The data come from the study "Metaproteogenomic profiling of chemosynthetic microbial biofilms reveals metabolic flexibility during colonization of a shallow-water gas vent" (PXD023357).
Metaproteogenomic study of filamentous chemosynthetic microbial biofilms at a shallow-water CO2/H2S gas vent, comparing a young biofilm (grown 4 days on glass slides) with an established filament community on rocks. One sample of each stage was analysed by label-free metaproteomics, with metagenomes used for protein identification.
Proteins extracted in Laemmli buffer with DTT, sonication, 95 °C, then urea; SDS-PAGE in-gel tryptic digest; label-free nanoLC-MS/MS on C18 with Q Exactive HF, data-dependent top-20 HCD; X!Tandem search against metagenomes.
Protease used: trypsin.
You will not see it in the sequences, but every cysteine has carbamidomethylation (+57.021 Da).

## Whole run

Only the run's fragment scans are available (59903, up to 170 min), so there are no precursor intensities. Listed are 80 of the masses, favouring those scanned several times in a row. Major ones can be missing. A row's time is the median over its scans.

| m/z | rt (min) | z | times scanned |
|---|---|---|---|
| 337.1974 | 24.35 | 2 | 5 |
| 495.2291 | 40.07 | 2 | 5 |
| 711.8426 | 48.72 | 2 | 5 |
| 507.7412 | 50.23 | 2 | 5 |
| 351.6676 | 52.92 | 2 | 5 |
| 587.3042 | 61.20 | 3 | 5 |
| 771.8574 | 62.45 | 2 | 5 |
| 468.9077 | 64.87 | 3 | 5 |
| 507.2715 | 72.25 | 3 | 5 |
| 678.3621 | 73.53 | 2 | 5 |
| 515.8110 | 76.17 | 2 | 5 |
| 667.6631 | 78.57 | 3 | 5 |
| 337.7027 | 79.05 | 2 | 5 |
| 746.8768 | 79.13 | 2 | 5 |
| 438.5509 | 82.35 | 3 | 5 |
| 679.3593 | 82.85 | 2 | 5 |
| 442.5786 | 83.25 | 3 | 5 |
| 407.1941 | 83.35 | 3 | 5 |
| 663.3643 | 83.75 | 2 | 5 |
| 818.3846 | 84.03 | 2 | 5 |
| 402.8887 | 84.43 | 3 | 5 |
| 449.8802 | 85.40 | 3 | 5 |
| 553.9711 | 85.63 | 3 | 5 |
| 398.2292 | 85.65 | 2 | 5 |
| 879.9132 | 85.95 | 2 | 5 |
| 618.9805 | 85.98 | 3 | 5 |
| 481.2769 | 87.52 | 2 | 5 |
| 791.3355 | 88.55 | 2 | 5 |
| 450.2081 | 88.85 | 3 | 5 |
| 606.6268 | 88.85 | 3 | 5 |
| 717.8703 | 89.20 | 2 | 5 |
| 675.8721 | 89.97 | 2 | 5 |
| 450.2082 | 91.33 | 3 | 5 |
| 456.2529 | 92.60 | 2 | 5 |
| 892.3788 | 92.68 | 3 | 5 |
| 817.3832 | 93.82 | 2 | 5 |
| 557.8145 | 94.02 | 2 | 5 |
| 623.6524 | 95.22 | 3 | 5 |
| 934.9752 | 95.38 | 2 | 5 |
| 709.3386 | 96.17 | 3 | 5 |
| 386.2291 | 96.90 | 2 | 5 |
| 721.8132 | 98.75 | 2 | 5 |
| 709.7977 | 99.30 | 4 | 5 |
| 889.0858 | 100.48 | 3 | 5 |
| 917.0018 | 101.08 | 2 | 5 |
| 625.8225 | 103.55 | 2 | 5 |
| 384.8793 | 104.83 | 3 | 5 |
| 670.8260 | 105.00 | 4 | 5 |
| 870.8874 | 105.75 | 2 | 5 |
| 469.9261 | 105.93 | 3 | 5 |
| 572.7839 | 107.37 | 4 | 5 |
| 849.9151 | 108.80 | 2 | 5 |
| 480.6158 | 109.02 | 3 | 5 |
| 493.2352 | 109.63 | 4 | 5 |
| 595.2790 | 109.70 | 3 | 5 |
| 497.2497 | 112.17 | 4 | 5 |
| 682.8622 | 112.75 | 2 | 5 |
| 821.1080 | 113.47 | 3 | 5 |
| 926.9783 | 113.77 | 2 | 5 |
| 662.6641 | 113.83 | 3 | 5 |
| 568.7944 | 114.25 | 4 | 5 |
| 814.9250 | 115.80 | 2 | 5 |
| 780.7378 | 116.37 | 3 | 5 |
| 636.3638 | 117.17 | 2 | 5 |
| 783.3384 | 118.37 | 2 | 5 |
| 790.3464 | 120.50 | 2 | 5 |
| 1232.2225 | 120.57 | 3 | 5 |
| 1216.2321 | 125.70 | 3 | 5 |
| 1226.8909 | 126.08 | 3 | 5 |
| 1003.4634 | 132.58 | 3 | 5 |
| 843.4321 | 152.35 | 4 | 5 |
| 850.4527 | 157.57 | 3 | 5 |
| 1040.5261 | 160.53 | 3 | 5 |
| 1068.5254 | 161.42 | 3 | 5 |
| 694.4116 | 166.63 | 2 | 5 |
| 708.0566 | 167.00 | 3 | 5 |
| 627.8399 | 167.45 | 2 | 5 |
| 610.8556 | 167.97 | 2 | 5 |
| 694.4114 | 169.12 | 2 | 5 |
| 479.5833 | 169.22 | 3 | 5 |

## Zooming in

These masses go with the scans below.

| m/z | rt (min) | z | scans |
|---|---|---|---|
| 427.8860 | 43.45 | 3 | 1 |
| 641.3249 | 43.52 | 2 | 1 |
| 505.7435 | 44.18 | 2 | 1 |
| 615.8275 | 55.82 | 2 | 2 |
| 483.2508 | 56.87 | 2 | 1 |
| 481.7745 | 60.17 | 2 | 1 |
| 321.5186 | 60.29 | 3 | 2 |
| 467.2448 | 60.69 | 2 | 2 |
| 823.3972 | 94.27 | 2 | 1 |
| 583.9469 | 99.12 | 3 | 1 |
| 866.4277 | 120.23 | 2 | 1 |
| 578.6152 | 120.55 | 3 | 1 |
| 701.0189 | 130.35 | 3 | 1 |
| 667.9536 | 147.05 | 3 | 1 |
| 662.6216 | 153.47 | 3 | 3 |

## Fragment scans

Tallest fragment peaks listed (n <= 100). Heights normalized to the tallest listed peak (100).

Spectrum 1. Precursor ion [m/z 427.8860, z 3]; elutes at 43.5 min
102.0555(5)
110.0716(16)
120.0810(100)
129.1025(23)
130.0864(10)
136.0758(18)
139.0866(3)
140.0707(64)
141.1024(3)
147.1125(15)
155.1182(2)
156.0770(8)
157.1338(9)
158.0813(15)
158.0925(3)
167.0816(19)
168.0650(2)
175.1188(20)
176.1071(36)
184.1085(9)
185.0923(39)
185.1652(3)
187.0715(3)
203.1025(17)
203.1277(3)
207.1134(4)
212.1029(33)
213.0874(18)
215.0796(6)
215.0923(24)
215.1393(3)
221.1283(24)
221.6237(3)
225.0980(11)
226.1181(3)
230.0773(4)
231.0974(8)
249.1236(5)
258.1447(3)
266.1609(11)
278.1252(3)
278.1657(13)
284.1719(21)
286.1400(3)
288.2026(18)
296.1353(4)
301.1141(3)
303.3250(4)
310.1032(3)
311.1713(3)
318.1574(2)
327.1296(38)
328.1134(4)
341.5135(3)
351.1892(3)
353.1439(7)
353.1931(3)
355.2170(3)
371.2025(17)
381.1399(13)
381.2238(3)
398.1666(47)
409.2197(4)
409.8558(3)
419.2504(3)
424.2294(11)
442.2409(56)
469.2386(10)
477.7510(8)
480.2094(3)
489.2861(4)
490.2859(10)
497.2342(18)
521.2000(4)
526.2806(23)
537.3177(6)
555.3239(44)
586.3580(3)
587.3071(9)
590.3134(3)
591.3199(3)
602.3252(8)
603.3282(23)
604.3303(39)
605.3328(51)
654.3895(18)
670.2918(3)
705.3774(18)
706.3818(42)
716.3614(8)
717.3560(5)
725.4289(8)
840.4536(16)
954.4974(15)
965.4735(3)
Fragment assignments:
147.11 y1 +K
284.17 y2 +H
371.20 y3 +S
442.24 y4 +A
221.62 y4(2+)
555.32 y5 +L
278.17 y5(2+)
654.39 y6 +V
725.43 y7 +A
840.45 y8 +D
954.50 y9 +N
477.75 y9(2+)
526.28 y10(2+) +P
351.19 y10(3+)
231.10 b2 +ET
129.10 y1-H2O
130.09 y1-NH3
266.16 y2-H2O
353.19 y3-H2O
424.23 y4-H2O
537.32 y5-H2O
469.24 y9-NH3(2+)
213.09 b2-H2O
102.06 a1
203.10 a2
278.13 internal-ASH-H2O
286.14 internal-DAV
296.14 internal-ASH
301.11 internal-NDA
327.13 internal-PND
398.17 internal-PNDA
409.22 internal-LASH
497.23 internal-PNDAV
110.07 H immonium
Likeliest peptide: ETPNDAVLASHK
Probability: 99%
Other contenders: none found

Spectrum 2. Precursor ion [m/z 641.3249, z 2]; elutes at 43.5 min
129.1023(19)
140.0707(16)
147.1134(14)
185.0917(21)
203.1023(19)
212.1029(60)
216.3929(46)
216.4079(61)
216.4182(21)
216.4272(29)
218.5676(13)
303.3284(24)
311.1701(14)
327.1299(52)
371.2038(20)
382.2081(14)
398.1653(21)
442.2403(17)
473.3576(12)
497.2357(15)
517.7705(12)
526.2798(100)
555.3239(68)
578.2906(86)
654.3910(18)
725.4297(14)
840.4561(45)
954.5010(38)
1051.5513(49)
The same neutral mass as scan 1, at another charge and at about the same time. The peaks in common include scan 1's y3, y4, y5, y6, y7, y8, y9 and y10(2+).
Fragment assignments:
147.11 y1 +K
371.20 y3 +SH
442.24 y4 +A
555.32 y5 +L
654.39 y6 +V
725.43 y7 +A
840.46 y8 +D
954.50 y9 +N
1051.55 y10 +P
526.28 y10(2+)
129.10 y1-H2O
517.77 y10-NH3(2+)
203.10 a2
212.10 internal-PN
327.13 internal-PND
398.17 internal-PNDA
497.24 internal-PNDAV
Likeliest peptide: ETPNDAVLASHK
Probability: 99%
Other contenders: none found

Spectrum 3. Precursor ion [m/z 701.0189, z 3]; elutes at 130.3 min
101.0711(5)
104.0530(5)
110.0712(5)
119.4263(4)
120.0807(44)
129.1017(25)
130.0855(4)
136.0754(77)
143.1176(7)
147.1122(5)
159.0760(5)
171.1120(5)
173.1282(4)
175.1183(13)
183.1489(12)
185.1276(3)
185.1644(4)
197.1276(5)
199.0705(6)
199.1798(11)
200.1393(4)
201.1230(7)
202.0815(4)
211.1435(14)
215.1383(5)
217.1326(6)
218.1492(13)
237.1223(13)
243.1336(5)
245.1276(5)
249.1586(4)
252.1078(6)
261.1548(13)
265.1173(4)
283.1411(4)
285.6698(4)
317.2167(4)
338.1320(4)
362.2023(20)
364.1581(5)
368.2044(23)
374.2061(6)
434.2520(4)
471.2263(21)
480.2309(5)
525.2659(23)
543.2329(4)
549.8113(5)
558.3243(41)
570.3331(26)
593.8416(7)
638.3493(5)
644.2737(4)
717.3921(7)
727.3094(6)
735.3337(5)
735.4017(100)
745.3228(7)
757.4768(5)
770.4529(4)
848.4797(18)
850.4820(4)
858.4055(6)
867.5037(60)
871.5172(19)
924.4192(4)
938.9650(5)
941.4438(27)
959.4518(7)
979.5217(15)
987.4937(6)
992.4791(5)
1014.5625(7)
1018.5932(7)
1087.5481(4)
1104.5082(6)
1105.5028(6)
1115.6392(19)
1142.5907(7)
Fragment assignments:
147.11 y1 +K
261.15 y3 +GG
362.20 y4 +T
525.27 y5 +Y
638.35 y6 +L
735.40 y7 +P
368.20 y7(2+)
848.48 y8 +I
979.52 y9 +M
1142.59 y10 +Y
252.11 b2 +NH
543.23 b4 +YQ
644.27 b5 +T
745.32 b6 +T
858.41 b7 +L
959.45 b8 +T
480.23 b8(2+)
129.10 y1-H2O
130.09 y1-NH3
717.39 y7-H2O
727.31 b6-H2O
364.16 b6-H2O(2+)
941.44 b8-H2O
471.23 b8-H2O(2+)
1104.51 b9-H2O
159.08 internal-TG
183.15 internal-IP-CO
197.13 internal-TL-H2O
211.14 internal-IP
215.14 internal-TL
237.12 internal-TY-CO
265.12 internal-TY
374.21 internal-PLY
101.07 Q immonium
104.05 M immonium
110.07 H immonium
136.08 Y immonium
1105.50 b9-H2O iso1
Likeliest peptide: NHYQTTLTYMIPLYTGGK
Probability: 99%
Other contenders: none found
Probable second peptide in the scan: GDKVICSINVFPSIPQAVR/3 at m/z 700.71, with y1 175.12, y5 570.33, y7 770.45, y8 867.50, b9 987.49, y9 1014.56

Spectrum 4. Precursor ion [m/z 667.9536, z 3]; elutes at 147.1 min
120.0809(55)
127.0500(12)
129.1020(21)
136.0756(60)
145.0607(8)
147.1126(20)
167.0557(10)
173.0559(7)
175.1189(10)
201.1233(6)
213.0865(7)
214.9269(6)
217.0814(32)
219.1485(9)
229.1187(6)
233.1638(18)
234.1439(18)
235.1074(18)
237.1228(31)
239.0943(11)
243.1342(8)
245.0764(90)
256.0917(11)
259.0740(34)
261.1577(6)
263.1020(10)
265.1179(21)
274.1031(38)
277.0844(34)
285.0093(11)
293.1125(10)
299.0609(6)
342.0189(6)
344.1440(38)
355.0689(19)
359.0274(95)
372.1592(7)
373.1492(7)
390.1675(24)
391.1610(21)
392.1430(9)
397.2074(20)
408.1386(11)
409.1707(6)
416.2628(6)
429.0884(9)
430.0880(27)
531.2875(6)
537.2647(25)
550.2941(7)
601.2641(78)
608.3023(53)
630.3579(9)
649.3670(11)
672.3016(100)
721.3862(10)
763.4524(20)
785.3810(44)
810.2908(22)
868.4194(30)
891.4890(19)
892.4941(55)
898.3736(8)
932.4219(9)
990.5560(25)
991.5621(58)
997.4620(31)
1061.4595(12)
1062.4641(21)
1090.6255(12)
Fragment assignments:
147.11 y1 +K
234.14 y2 +S
397.21 y3 +Y
672.30 y6 +SGM
785.38 y7 +I
932.42 y8 +M[+15.9949]
1061.46 y9 +E
173.06 b2 +GD
274.10 b3 +T
129.10 y1-H2O
868.42 y8-CH4SO
997.46 y9-CH4SO
256.09 b3-H2O
810.29 b7-H2O
145.06 a2
372.16 internal-IEM[+15.9949]-H2O
390.17 internal-IEM[+15.9949]
392.14 internal-EDF
408.14 internal-YED
120.08 F immonium
136.08 Y immonium
Likeliest peptide: GDTYEDFIEM[+15.9949]ISGMYSK
Probability: 99%
Other contenders: none found

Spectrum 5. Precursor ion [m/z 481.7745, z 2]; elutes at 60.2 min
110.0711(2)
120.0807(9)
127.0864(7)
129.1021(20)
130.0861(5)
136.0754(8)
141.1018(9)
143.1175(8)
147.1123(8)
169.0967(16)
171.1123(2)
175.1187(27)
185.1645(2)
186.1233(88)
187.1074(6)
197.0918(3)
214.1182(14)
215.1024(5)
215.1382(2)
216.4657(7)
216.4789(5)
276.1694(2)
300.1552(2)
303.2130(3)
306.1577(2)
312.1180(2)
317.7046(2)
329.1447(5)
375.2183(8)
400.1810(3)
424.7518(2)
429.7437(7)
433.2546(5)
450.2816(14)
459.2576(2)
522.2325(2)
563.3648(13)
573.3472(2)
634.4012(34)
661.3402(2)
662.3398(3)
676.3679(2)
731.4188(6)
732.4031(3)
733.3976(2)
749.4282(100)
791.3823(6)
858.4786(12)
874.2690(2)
Fragment assignments:
175.12 y1 +R
303.21 y2 +K
450.28 y3 +F
563.36 y4 +I
634.40 y5 +A
317.70 y5(2+)
749.43 y6 +D
375.22 y6(2+)
424.75 y7(2+) +V
214.12 b2 +NV
329.14 b3 +D
400.18 b4 +A
433.25 y3-NH3
731.42 y6-H2O
732.40 y6-NH3
197.09 b2-NH3
312.12 b3-NH3
186.12 a2
187.11 internal-VD-CO
215.10 internal-VD
276.17 internal-FK
300.16 internal-DAI
120.08 F immonium
Likeliest peptide: NVDAIFKR
Probability: 99%
Other contenders: none found

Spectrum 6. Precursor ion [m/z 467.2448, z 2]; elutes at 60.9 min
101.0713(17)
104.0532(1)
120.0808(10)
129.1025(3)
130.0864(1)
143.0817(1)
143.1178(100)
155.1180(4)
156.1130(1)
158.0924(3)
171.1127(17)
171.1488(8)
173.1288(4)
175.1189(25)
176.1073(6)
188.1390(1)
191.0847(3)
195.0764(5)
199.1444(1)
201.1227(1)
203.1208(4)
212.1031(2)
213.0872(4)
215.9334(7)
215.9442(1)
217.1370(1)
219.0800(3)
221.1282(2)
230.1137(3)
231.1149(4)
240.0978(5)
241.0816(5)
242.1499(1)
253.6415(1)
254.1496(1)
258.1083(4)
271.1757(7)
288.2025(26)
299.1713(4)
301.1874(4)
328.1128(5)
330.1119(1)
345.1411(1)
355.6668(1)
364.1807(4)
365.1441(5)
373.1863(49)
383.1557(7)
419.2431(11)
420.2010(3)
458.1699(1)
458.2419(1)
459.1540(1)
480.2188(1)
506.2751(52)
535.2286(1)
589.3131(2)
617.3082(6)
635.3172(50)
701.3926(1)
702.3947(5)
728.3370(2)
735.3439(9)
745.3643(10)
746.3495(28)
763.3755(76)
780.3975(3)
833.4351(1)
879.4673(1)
Fragment assignments:
175.12 y1 +R
288.20 y2 +L
419.24 y3 +M
506.28 y4 +S
253.64 y4(2+)
635.32 y5 +E
763.38 y6 +Q
171.11 b2 +GI
299.17 b3 +Q
158.09 y1-NH3
617.31 y5-H2O
745.36 y6-H2O
746.35 y6-NH3
373.19 y6-H2O(2+)
143.12 a2
271.18 a3
458.24 prec-H2O(2+)
191.08 internal-SM-CO
219.08 internal-SM
230.11 internal-QE-CO
240.10 internal-QE-H2O
242.15 internal-IQ
258.11 internal-QE
345.14 internal-QES
101.07 Q immonium
104.05 M immonium
Likeliest peptide: GIQESMLR
Probability: 99%
Other contenders: none found

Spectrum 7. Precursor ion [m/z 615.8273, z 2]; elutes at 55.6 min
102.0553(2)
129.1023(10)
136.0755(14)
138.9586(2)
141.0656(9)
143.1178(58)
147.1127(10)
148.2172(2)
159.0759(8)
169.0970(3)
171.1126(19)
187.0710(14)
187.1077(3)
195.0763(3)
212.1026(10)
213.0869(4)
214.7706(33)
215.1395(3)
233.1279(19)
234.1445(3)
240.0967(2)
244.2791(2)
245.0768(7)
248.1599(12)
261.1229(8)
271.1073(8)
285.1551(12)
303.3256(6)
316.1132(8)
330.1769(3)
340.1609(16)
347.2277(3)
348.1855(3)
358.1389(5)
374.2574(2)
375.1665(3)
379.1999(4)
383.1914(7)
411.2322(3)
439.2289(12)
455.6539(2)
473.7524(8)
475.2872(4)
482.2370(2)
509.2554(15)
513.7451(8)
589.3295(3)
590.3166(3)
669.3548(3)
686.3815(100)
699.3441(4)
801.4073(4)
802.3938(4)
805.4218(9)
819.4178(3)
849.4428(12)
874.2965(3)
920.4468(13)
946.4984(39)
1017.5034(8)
Fragment assignments:
147.11 y1 +K
248.16 y2 +T
347.23 y3 +V
475.29 y4 +Q
589.33 y5 +N
686.38 y6 +P
849.44 y7 +Y
946.50 y8 +P
473.75 y8(2+)
171.11 b2 +GI
285.16 b3 +N
129.10 y1-H2O
669.35 y6-NH3
143.12 a2
212.10 internal-NP
233.13 internal-PY-CO
261.12 internal-PY
340.16 internal-PNQ
375.17 internal-NPY
439.23 internal-PNQV
699.34 internal-PYPNQV
136.08 Y immonium
Likeliest peptide: GINPYPNQVTK
Probability: 99%
Other contenders: none found

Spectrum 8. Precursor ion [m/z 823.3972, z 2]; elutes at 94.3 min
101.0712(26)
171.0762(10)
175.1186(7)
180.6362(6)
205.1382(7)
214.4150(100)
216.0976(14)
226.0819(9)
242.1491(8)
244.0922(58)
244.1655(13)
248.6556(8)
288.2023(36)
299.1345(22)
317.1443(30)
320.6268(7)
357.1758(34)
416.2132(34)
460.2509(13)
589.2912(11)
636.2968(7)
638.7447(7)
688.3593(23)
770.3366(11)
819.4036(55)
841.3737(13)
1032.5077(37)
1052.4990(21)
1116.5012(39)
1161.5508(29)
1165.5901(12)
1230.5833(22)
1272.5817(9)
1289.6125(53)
Fragment assignments:
175.12 y1 +R
288.20 y2 +L
460.25 y4 +GD
589.29 y5 +E
688.36 y6 +V
819.40 y7 +M
1032.51 y9 +NV
1161.55 y10 +E
1289.61 y11 +Q
244.09 b2 +NE
357.18 b3 +I
1272.58 y11-NH3
226.08 b2-H2O
216.10 a2
242.15 internal-IQ
101.07 Q immonium
Likeliest peptide: NEIQENVMVEGDLR
Probability: 99%
Other contenders: none found

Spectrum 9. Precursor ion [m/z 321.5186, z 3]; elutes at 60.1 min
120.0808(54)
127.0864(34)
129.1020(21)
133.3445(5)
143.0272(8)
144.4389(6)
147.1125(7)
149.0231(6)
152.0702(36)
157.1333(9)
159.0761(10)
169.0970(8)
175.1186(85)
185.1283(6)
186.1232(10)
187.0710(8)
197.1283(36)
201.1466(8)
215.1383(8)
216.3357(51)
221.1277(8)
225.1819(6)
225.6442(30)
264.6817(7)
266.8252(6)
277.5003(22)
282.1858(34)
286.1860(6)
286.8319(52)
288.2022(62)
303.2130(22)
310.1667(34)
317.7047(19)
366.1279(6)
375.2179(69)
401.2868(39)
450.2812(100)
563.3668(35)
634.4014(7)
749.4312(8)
Same neutral mass as scan 5, at another charge and at about the same time. The peaks in common include scan 5's y1, y2, y3, y4, y5, y5(2+), y6 and y6(2+).
Fragment assignments:
175.12 y1 +R
303.21 y2 +K
450.28 y3 +F
225.64 y3(2+)
563.37 y4 +I
282.19 y4(2+)
634.40 y5 +A
317.70 y5(2+)
749.43 y6 +D
375.22 y6(2+)
286.19 y2-NH3
186.12 a2
157.13 internal-AI-CO
159.08 internal-DA-CO
185.13 internal-AI
187.07 internal-DA
120.08 F immonium
Likeliest peptide: NVDAIFKR
Probability: 99%
Other contenders: none found

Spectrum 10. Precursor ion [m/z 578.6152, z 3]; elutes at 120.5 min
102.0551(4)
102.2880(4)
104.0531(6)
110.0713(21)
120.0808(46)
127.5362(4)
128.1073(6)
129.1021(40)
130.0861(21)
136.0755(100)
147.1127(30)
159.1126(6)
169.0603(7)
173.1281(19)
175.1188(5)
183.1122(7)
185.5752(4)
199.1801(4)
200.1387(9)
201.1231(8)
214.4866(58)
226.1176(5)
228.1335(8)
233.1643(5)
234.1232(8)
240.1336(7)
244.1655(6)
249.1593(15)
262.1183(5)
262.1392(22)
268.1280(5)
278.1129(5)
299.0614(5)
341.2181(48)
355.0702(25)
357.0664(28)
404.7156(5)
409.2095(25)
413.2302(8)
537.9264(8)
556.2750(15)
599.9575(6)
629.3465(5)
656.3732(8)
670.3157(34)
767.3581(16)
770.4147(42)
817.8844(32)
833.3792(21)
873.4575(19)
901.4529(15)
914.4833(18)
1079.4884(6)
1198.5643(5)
Fragment assignments:
147.11 y1 +K
262.14 y2 +D
409.21 y3 +F
556.28 y4 +F
670.32 y5 +N
833.38 y6 +Y
767.36 y12(2+)
817.88 y13(2+) +T
201.12 b2 +VT
656.37 b6
770.41 b7 +N
901.45 b8 +M
129.10 y1-H2O
130.09 y1-NH3
183.11 b2-H2O
173.13 a2
873.46 a8
234.12 internal-NF-CO
262.12 internal-NF
278.11 internal-YN
102.06 E immonium
104.05 M immonium
120.08 F immonium
136.08 Y immonium
Likeliest peptide: VTLRGENMYNFFDK
Probability: 99%
Other contenders: none found

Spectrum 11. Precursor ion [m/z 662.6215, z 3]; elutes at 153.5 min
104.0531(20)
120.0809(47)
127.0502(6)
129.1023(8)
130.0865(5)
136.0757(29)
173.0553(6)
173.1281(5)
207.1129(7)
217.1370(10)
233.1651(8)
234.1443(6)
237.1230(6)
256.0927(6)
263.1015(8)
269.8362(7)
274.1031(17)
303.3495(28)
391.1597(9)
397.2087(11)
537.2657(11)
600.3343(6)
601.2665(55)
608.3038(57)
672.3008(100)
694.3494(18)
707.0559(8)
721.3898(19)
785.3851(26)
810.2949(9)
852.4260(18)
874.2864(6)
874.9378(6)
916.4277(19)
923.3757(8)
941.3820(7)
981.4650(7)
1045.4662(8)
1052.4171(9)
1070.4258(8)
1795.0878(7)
Compared with scan 4, the neutral mass is about 16.00 Da lighter. Shared peaks include that scan's b2, b3, y2, y3, y6 and y7. Shifted by that mass: that scan's y8 to 916.43, y9 to 1045.47.
Fragment assignments:
234.14 y2 +SK
397.21 y3 +Y
672.30 y6 +SGM
785.39 y7 +I
916.43 y8 +M
1045.47 y9 +E
173.06 b2 +GD
274.10 b3 +T
941.38 b8
1070.43 b9 +E
129.10 y1-H2O
130.09 y1-NH3
256.09 b3-H2O
810.29 b7-H2O
923.38 b8-H2O
1052.42 b9-H2O
263.10 internal-DF
104.05 M immonium
120.08 F immonium
136.08 Y immonium
Likeliest peptide: GDTYEDFIEMISGMYSK
Probability: 99%
Other contenders: none found

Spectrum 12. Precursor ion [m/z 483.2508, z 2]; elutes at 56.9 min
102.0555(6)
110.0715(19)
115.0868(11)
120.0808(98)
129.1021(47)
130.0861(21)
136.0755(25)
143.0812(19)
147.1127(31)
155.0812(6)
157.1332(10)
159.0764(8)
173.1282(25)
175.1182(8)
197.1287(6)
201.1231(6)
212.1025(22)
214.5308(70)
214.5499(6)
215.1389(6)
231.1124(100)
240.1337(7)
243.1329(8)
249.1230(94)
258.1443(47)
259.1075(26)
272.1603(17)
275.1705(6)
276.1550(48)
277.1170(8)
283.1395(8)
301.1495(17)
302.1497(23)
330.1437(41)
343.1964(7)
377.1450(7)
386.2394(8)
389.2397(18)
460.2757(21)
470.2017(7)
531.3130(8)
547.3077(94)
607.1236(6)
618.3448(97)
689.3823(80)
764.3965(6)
Fragment assignments:
147.11 y1 +K
276.16 y2 +E
389.24 y3 +I
460.28 y4 +A
547.31 y5 +S
618.34 y6 +A
689.38 y7 +A
277.12 b2 +EF
129.10 y1-H2O
130.09 y1-NH3
258.14 y2-H2O
259.11 b2-H2O
330.14 b3-H2O
102.06 a1
249.12 a2
115.09 internal-AA-CO
143.08 internal-AA
159.08 internal-AS
215.14 internal-IE-CO
243.13 internal-IE
272.16 internal-SAI
301.15 internal-AASA
343.20 internal-ASAI
120.08 F immonium
Likeliest peptide: EFAASAIEK
Probability: 99%
Other contenders: none found

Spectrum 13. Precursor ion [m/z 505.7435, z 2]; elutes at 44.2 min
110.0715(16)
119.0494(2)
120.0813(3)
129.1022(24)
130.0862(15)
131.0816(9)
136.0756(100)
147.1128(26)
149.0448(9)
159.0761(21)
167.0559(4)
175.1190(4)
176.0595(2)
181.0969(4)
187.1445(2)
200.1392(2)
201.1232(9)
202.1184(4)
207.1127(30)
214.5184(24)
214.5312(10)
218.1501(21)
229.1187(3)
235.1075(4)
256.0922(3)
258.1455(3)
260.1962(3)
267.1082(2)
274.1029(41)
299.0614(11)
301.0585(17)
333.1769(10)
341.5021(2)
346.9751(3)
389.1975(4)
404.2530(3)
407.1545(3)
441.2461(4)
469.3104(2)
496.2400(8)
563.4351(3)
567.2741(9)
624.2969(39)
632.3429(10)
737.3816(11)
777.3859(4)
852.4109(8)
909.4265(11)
Fragment assignments:
147.11 y1 +K
218.15 y2 +A
333.18 y3 +D
496.24 y4 +Y
567.27 y5 +A
624.30 y6 +G
737.38 y7 +L
852.41 y8 +D
909.43 y9 +G
159.08 b2 +TG
274.10 b3 +D
129.10 y1-H2O
130.09 y1-NH3
200.14 y2-H2O
201.12 y2-NH3
256.09 b3-H2O
131.08 a2
207.11 internal-AY-CO
229.12 internal-DL
235.11 internal-AY
407.15 internal-GAYD
136.08 Y immonium
Likeliest peptide: TGDLGAYDAK
Probability: 99%
Other contenders: none found

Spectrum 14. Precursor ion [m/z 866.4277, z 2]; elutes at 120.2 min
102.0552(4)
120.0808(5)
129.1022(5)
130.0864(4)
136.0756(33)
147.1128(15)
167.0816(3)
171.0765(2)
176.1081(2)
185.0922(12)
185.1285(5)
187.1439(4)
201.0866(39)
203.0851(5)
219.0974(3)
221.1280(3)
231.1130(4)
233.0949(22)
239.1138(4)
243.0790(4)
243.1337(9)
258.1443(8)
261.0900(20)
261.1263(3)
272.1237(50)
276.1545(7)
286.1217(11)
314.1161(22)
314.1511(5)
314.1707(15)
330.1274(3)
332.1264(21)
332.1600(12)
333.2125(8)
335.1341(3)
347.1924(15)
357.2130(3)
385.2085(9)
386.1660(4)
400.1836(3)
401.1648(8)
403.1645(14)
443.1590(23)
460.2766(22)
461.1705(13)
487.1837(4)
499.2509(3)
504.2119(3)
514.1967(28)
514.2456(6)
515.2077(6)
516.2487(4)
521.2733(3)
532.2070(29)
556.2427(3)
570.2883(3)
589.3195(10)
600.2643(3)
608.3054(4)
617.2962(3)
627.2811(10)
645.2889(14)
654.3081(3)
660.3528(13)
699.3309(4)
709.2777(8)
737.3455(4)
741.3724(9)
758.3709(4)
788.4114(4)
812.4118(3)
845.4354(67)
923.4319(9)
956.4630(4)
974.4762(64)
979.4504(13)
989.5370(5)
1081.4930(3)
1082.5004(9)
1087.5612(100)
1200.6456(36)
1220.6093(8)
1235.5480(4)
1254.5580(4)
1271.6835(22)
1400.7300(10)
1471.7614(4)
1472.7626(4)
Fragment assignments:
147.11 y1 +K
276.15 y2 +E
347.19 y3 +A
460.28 y4 +L
589.32 y5 +E
660.35 y6 +A
788.41 y7 +Q
845.44 y8 +G
974.48 y9 +E
1087.56 y10 +I
1200.65 y11 +I
1271.68 y12 +A
1400.73 y13 +E
1471.76 y14 +A
261.09 b2 +EM
332.13 b3 +A
461.17 b4 +E
532.21 b5 +A
645.29 b6 +I
758.37 b7 +I
129.10 y1-H2O
130.09 y1-NH3
258.14 y2-H2O
956.46 y9-H2O
243.08 b2-H2O
314.12 b3-H2O
443.16 b4-H2O
514.20 b5-H2O
627.28 b6-H2O
1254.56 b12-H2O
102.06 a1
233.09 a2
504.21 a5
617.30 a6
185.13 internal-AI
201.09 internal-AE
203.09 internal-MA
243.13 internal-IE
272.12 internal-AEA
314.17 internal-EAI
385.21 internal-AEAI
386.17 internal-EGQA
403.16 internal-MAEA
1472.76 y14 iso1
Likeliest peptide: EMAEAIIEGQAELAEK
Probability: 99%
Other contenders: none found

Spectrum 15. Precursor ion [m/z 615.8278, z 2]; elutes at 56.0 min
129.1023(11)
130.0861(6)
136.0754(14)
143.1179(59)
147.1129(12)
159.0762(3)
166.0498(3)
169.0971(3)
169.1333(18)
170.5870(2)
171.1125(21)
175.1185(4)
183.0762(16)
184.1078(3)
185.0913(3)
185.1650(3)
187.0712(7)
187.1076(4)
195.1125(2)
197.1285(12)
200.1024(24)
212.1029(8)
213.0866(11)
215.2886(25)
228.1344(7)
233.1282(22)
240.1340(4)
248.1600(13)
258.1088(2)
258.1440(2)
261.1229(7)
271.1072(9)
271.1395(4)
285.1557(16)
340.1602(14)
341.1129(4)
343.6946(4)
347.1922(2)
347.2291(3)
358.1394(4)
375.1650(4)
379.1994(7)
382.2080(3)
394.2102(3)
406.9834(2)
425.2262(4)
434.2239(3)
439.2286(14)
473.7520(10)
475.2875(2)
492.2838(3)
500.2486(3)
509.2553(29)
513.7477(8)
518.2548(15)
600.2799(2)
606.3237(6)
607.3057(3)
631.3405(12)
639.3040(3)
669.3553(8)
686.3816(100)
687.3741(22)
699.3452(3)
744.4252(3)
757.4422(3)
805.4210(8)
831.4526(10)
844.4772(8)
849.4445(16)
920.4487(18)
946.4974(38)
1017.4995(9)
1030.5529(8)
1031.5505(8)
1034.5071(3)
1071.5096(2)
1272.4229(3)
The same precursor as scan 7 and at about the same time. Recurring here: scan 7's y1, y2, y3, y4, y6, y7, y8 and y8(2+).
Fragment assignments:
147.11 y1 +K
248.16 y2 +T
347.23 y3 +V
475.29 y4 +Q
686.38 y6 +PN
343.69 y6(2+)
849.44 y7 +Y
425.23 y7(2+)
946.50 y8 +P
473.75 y8(2+)
171.11 b2 +GI
285.16 b3 +N
382.21 b4 +P
129.10 y1-H2O
130.09 y1-NH3
669.36 y6-NH3
143.12 a2
184.11 internal-NP-CO
212.10 internal-NP
228.13 internal-IN
233.13 internal-PY-CO
261.12 internal-PY
340.16 internal-PNQ
375.17 internal-NPY
439.23 internal-PNQV
600.28 internal-PYPNQ
699.35 internal-PYPNQV
136.08 Y immonium
Likeliest peptide: GINPYPNQVTK
Probability: 99%
Other contenders: none found

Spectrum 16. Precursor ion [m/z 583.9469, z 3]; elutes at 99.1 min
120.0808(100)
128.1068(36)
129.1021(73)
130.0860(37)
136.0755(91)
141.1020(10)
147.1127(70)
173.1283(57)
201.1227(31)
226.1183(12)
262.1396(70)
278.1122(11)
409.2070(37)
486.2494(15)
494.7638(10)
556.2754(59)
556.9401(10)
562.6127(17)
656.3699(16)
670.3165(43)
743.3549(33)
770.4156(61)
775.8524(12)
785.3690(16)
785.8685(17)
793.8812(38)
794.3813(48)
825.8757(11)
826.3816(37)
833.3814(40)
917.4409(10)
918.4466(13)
Compared with scan 10, the neutral mass is about 16.00 Da heavier. Recurring here: that scan's b6, b7, y1, y2, y3, y4, y5 and y6. Moved by the same mass, divided by the ion's charge: scan 10's b8 to 917.44, y13(2+) to 825.88.
Fragment assignments:
147.11 y1 +K
262.14 y2 +D
409.21 y3 +F
556.28 y4 +F
670.32 y5 +N
833.38 y6 +Y
825.88 y13(2+)
201.12 b2 +VT
656.37 b6
770.42 b7 +N
917.44 b8 +M[+15.9949]
129.10 y1-H2O
130.09 y1-NH3
793.88 y13-CH4SO(2+)
173.13 a2
562.61 prec-CH4SO(3+)
278.11 internal-YN
120.08 F immonium
136.08 Y immonium
794.38 y13-CH4SO(2+) iso1
Likeliest peptide: VTLRGENM[+15.9949]YNFFDK
Probability: 99%
Other contenders: none found

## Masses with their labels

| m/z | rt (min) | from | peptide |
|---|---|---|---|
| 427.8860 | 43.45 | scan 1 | ETPNDAVLASHK |
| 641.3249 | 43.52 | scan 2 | ETPNDAVLASHK |
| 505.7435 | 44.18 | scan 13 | TGDLGAYDAK |
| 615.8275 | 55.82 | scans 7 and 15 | GINPYPNQVTK |
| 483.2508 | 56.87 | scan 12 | EFAASAIEK |
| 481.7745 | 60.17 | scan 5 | NVDAIFKR |
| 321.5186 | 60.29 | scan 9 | NVDAIFKR |
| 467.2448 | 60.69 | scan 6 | GIQESMLR |
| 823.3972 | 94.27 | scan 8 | NEIQENVMVEGDLR |
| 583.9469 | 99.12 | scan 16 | VTLRGENM[+15.9949]YNFFDK |
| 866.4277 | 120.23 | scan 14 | EMAEAIIEGQAELAEK |
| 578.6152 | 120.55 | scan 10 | VTLRGENMYNFFDK |
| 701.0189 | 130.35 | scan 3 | NHYQTTLTYMIPLYTGGK |
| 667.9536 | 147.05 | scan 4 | GDTYEDFIEM[+15.9949]ISGMYSK |
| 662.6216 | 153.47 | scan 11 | GDTYEDFIEMISGMYSK |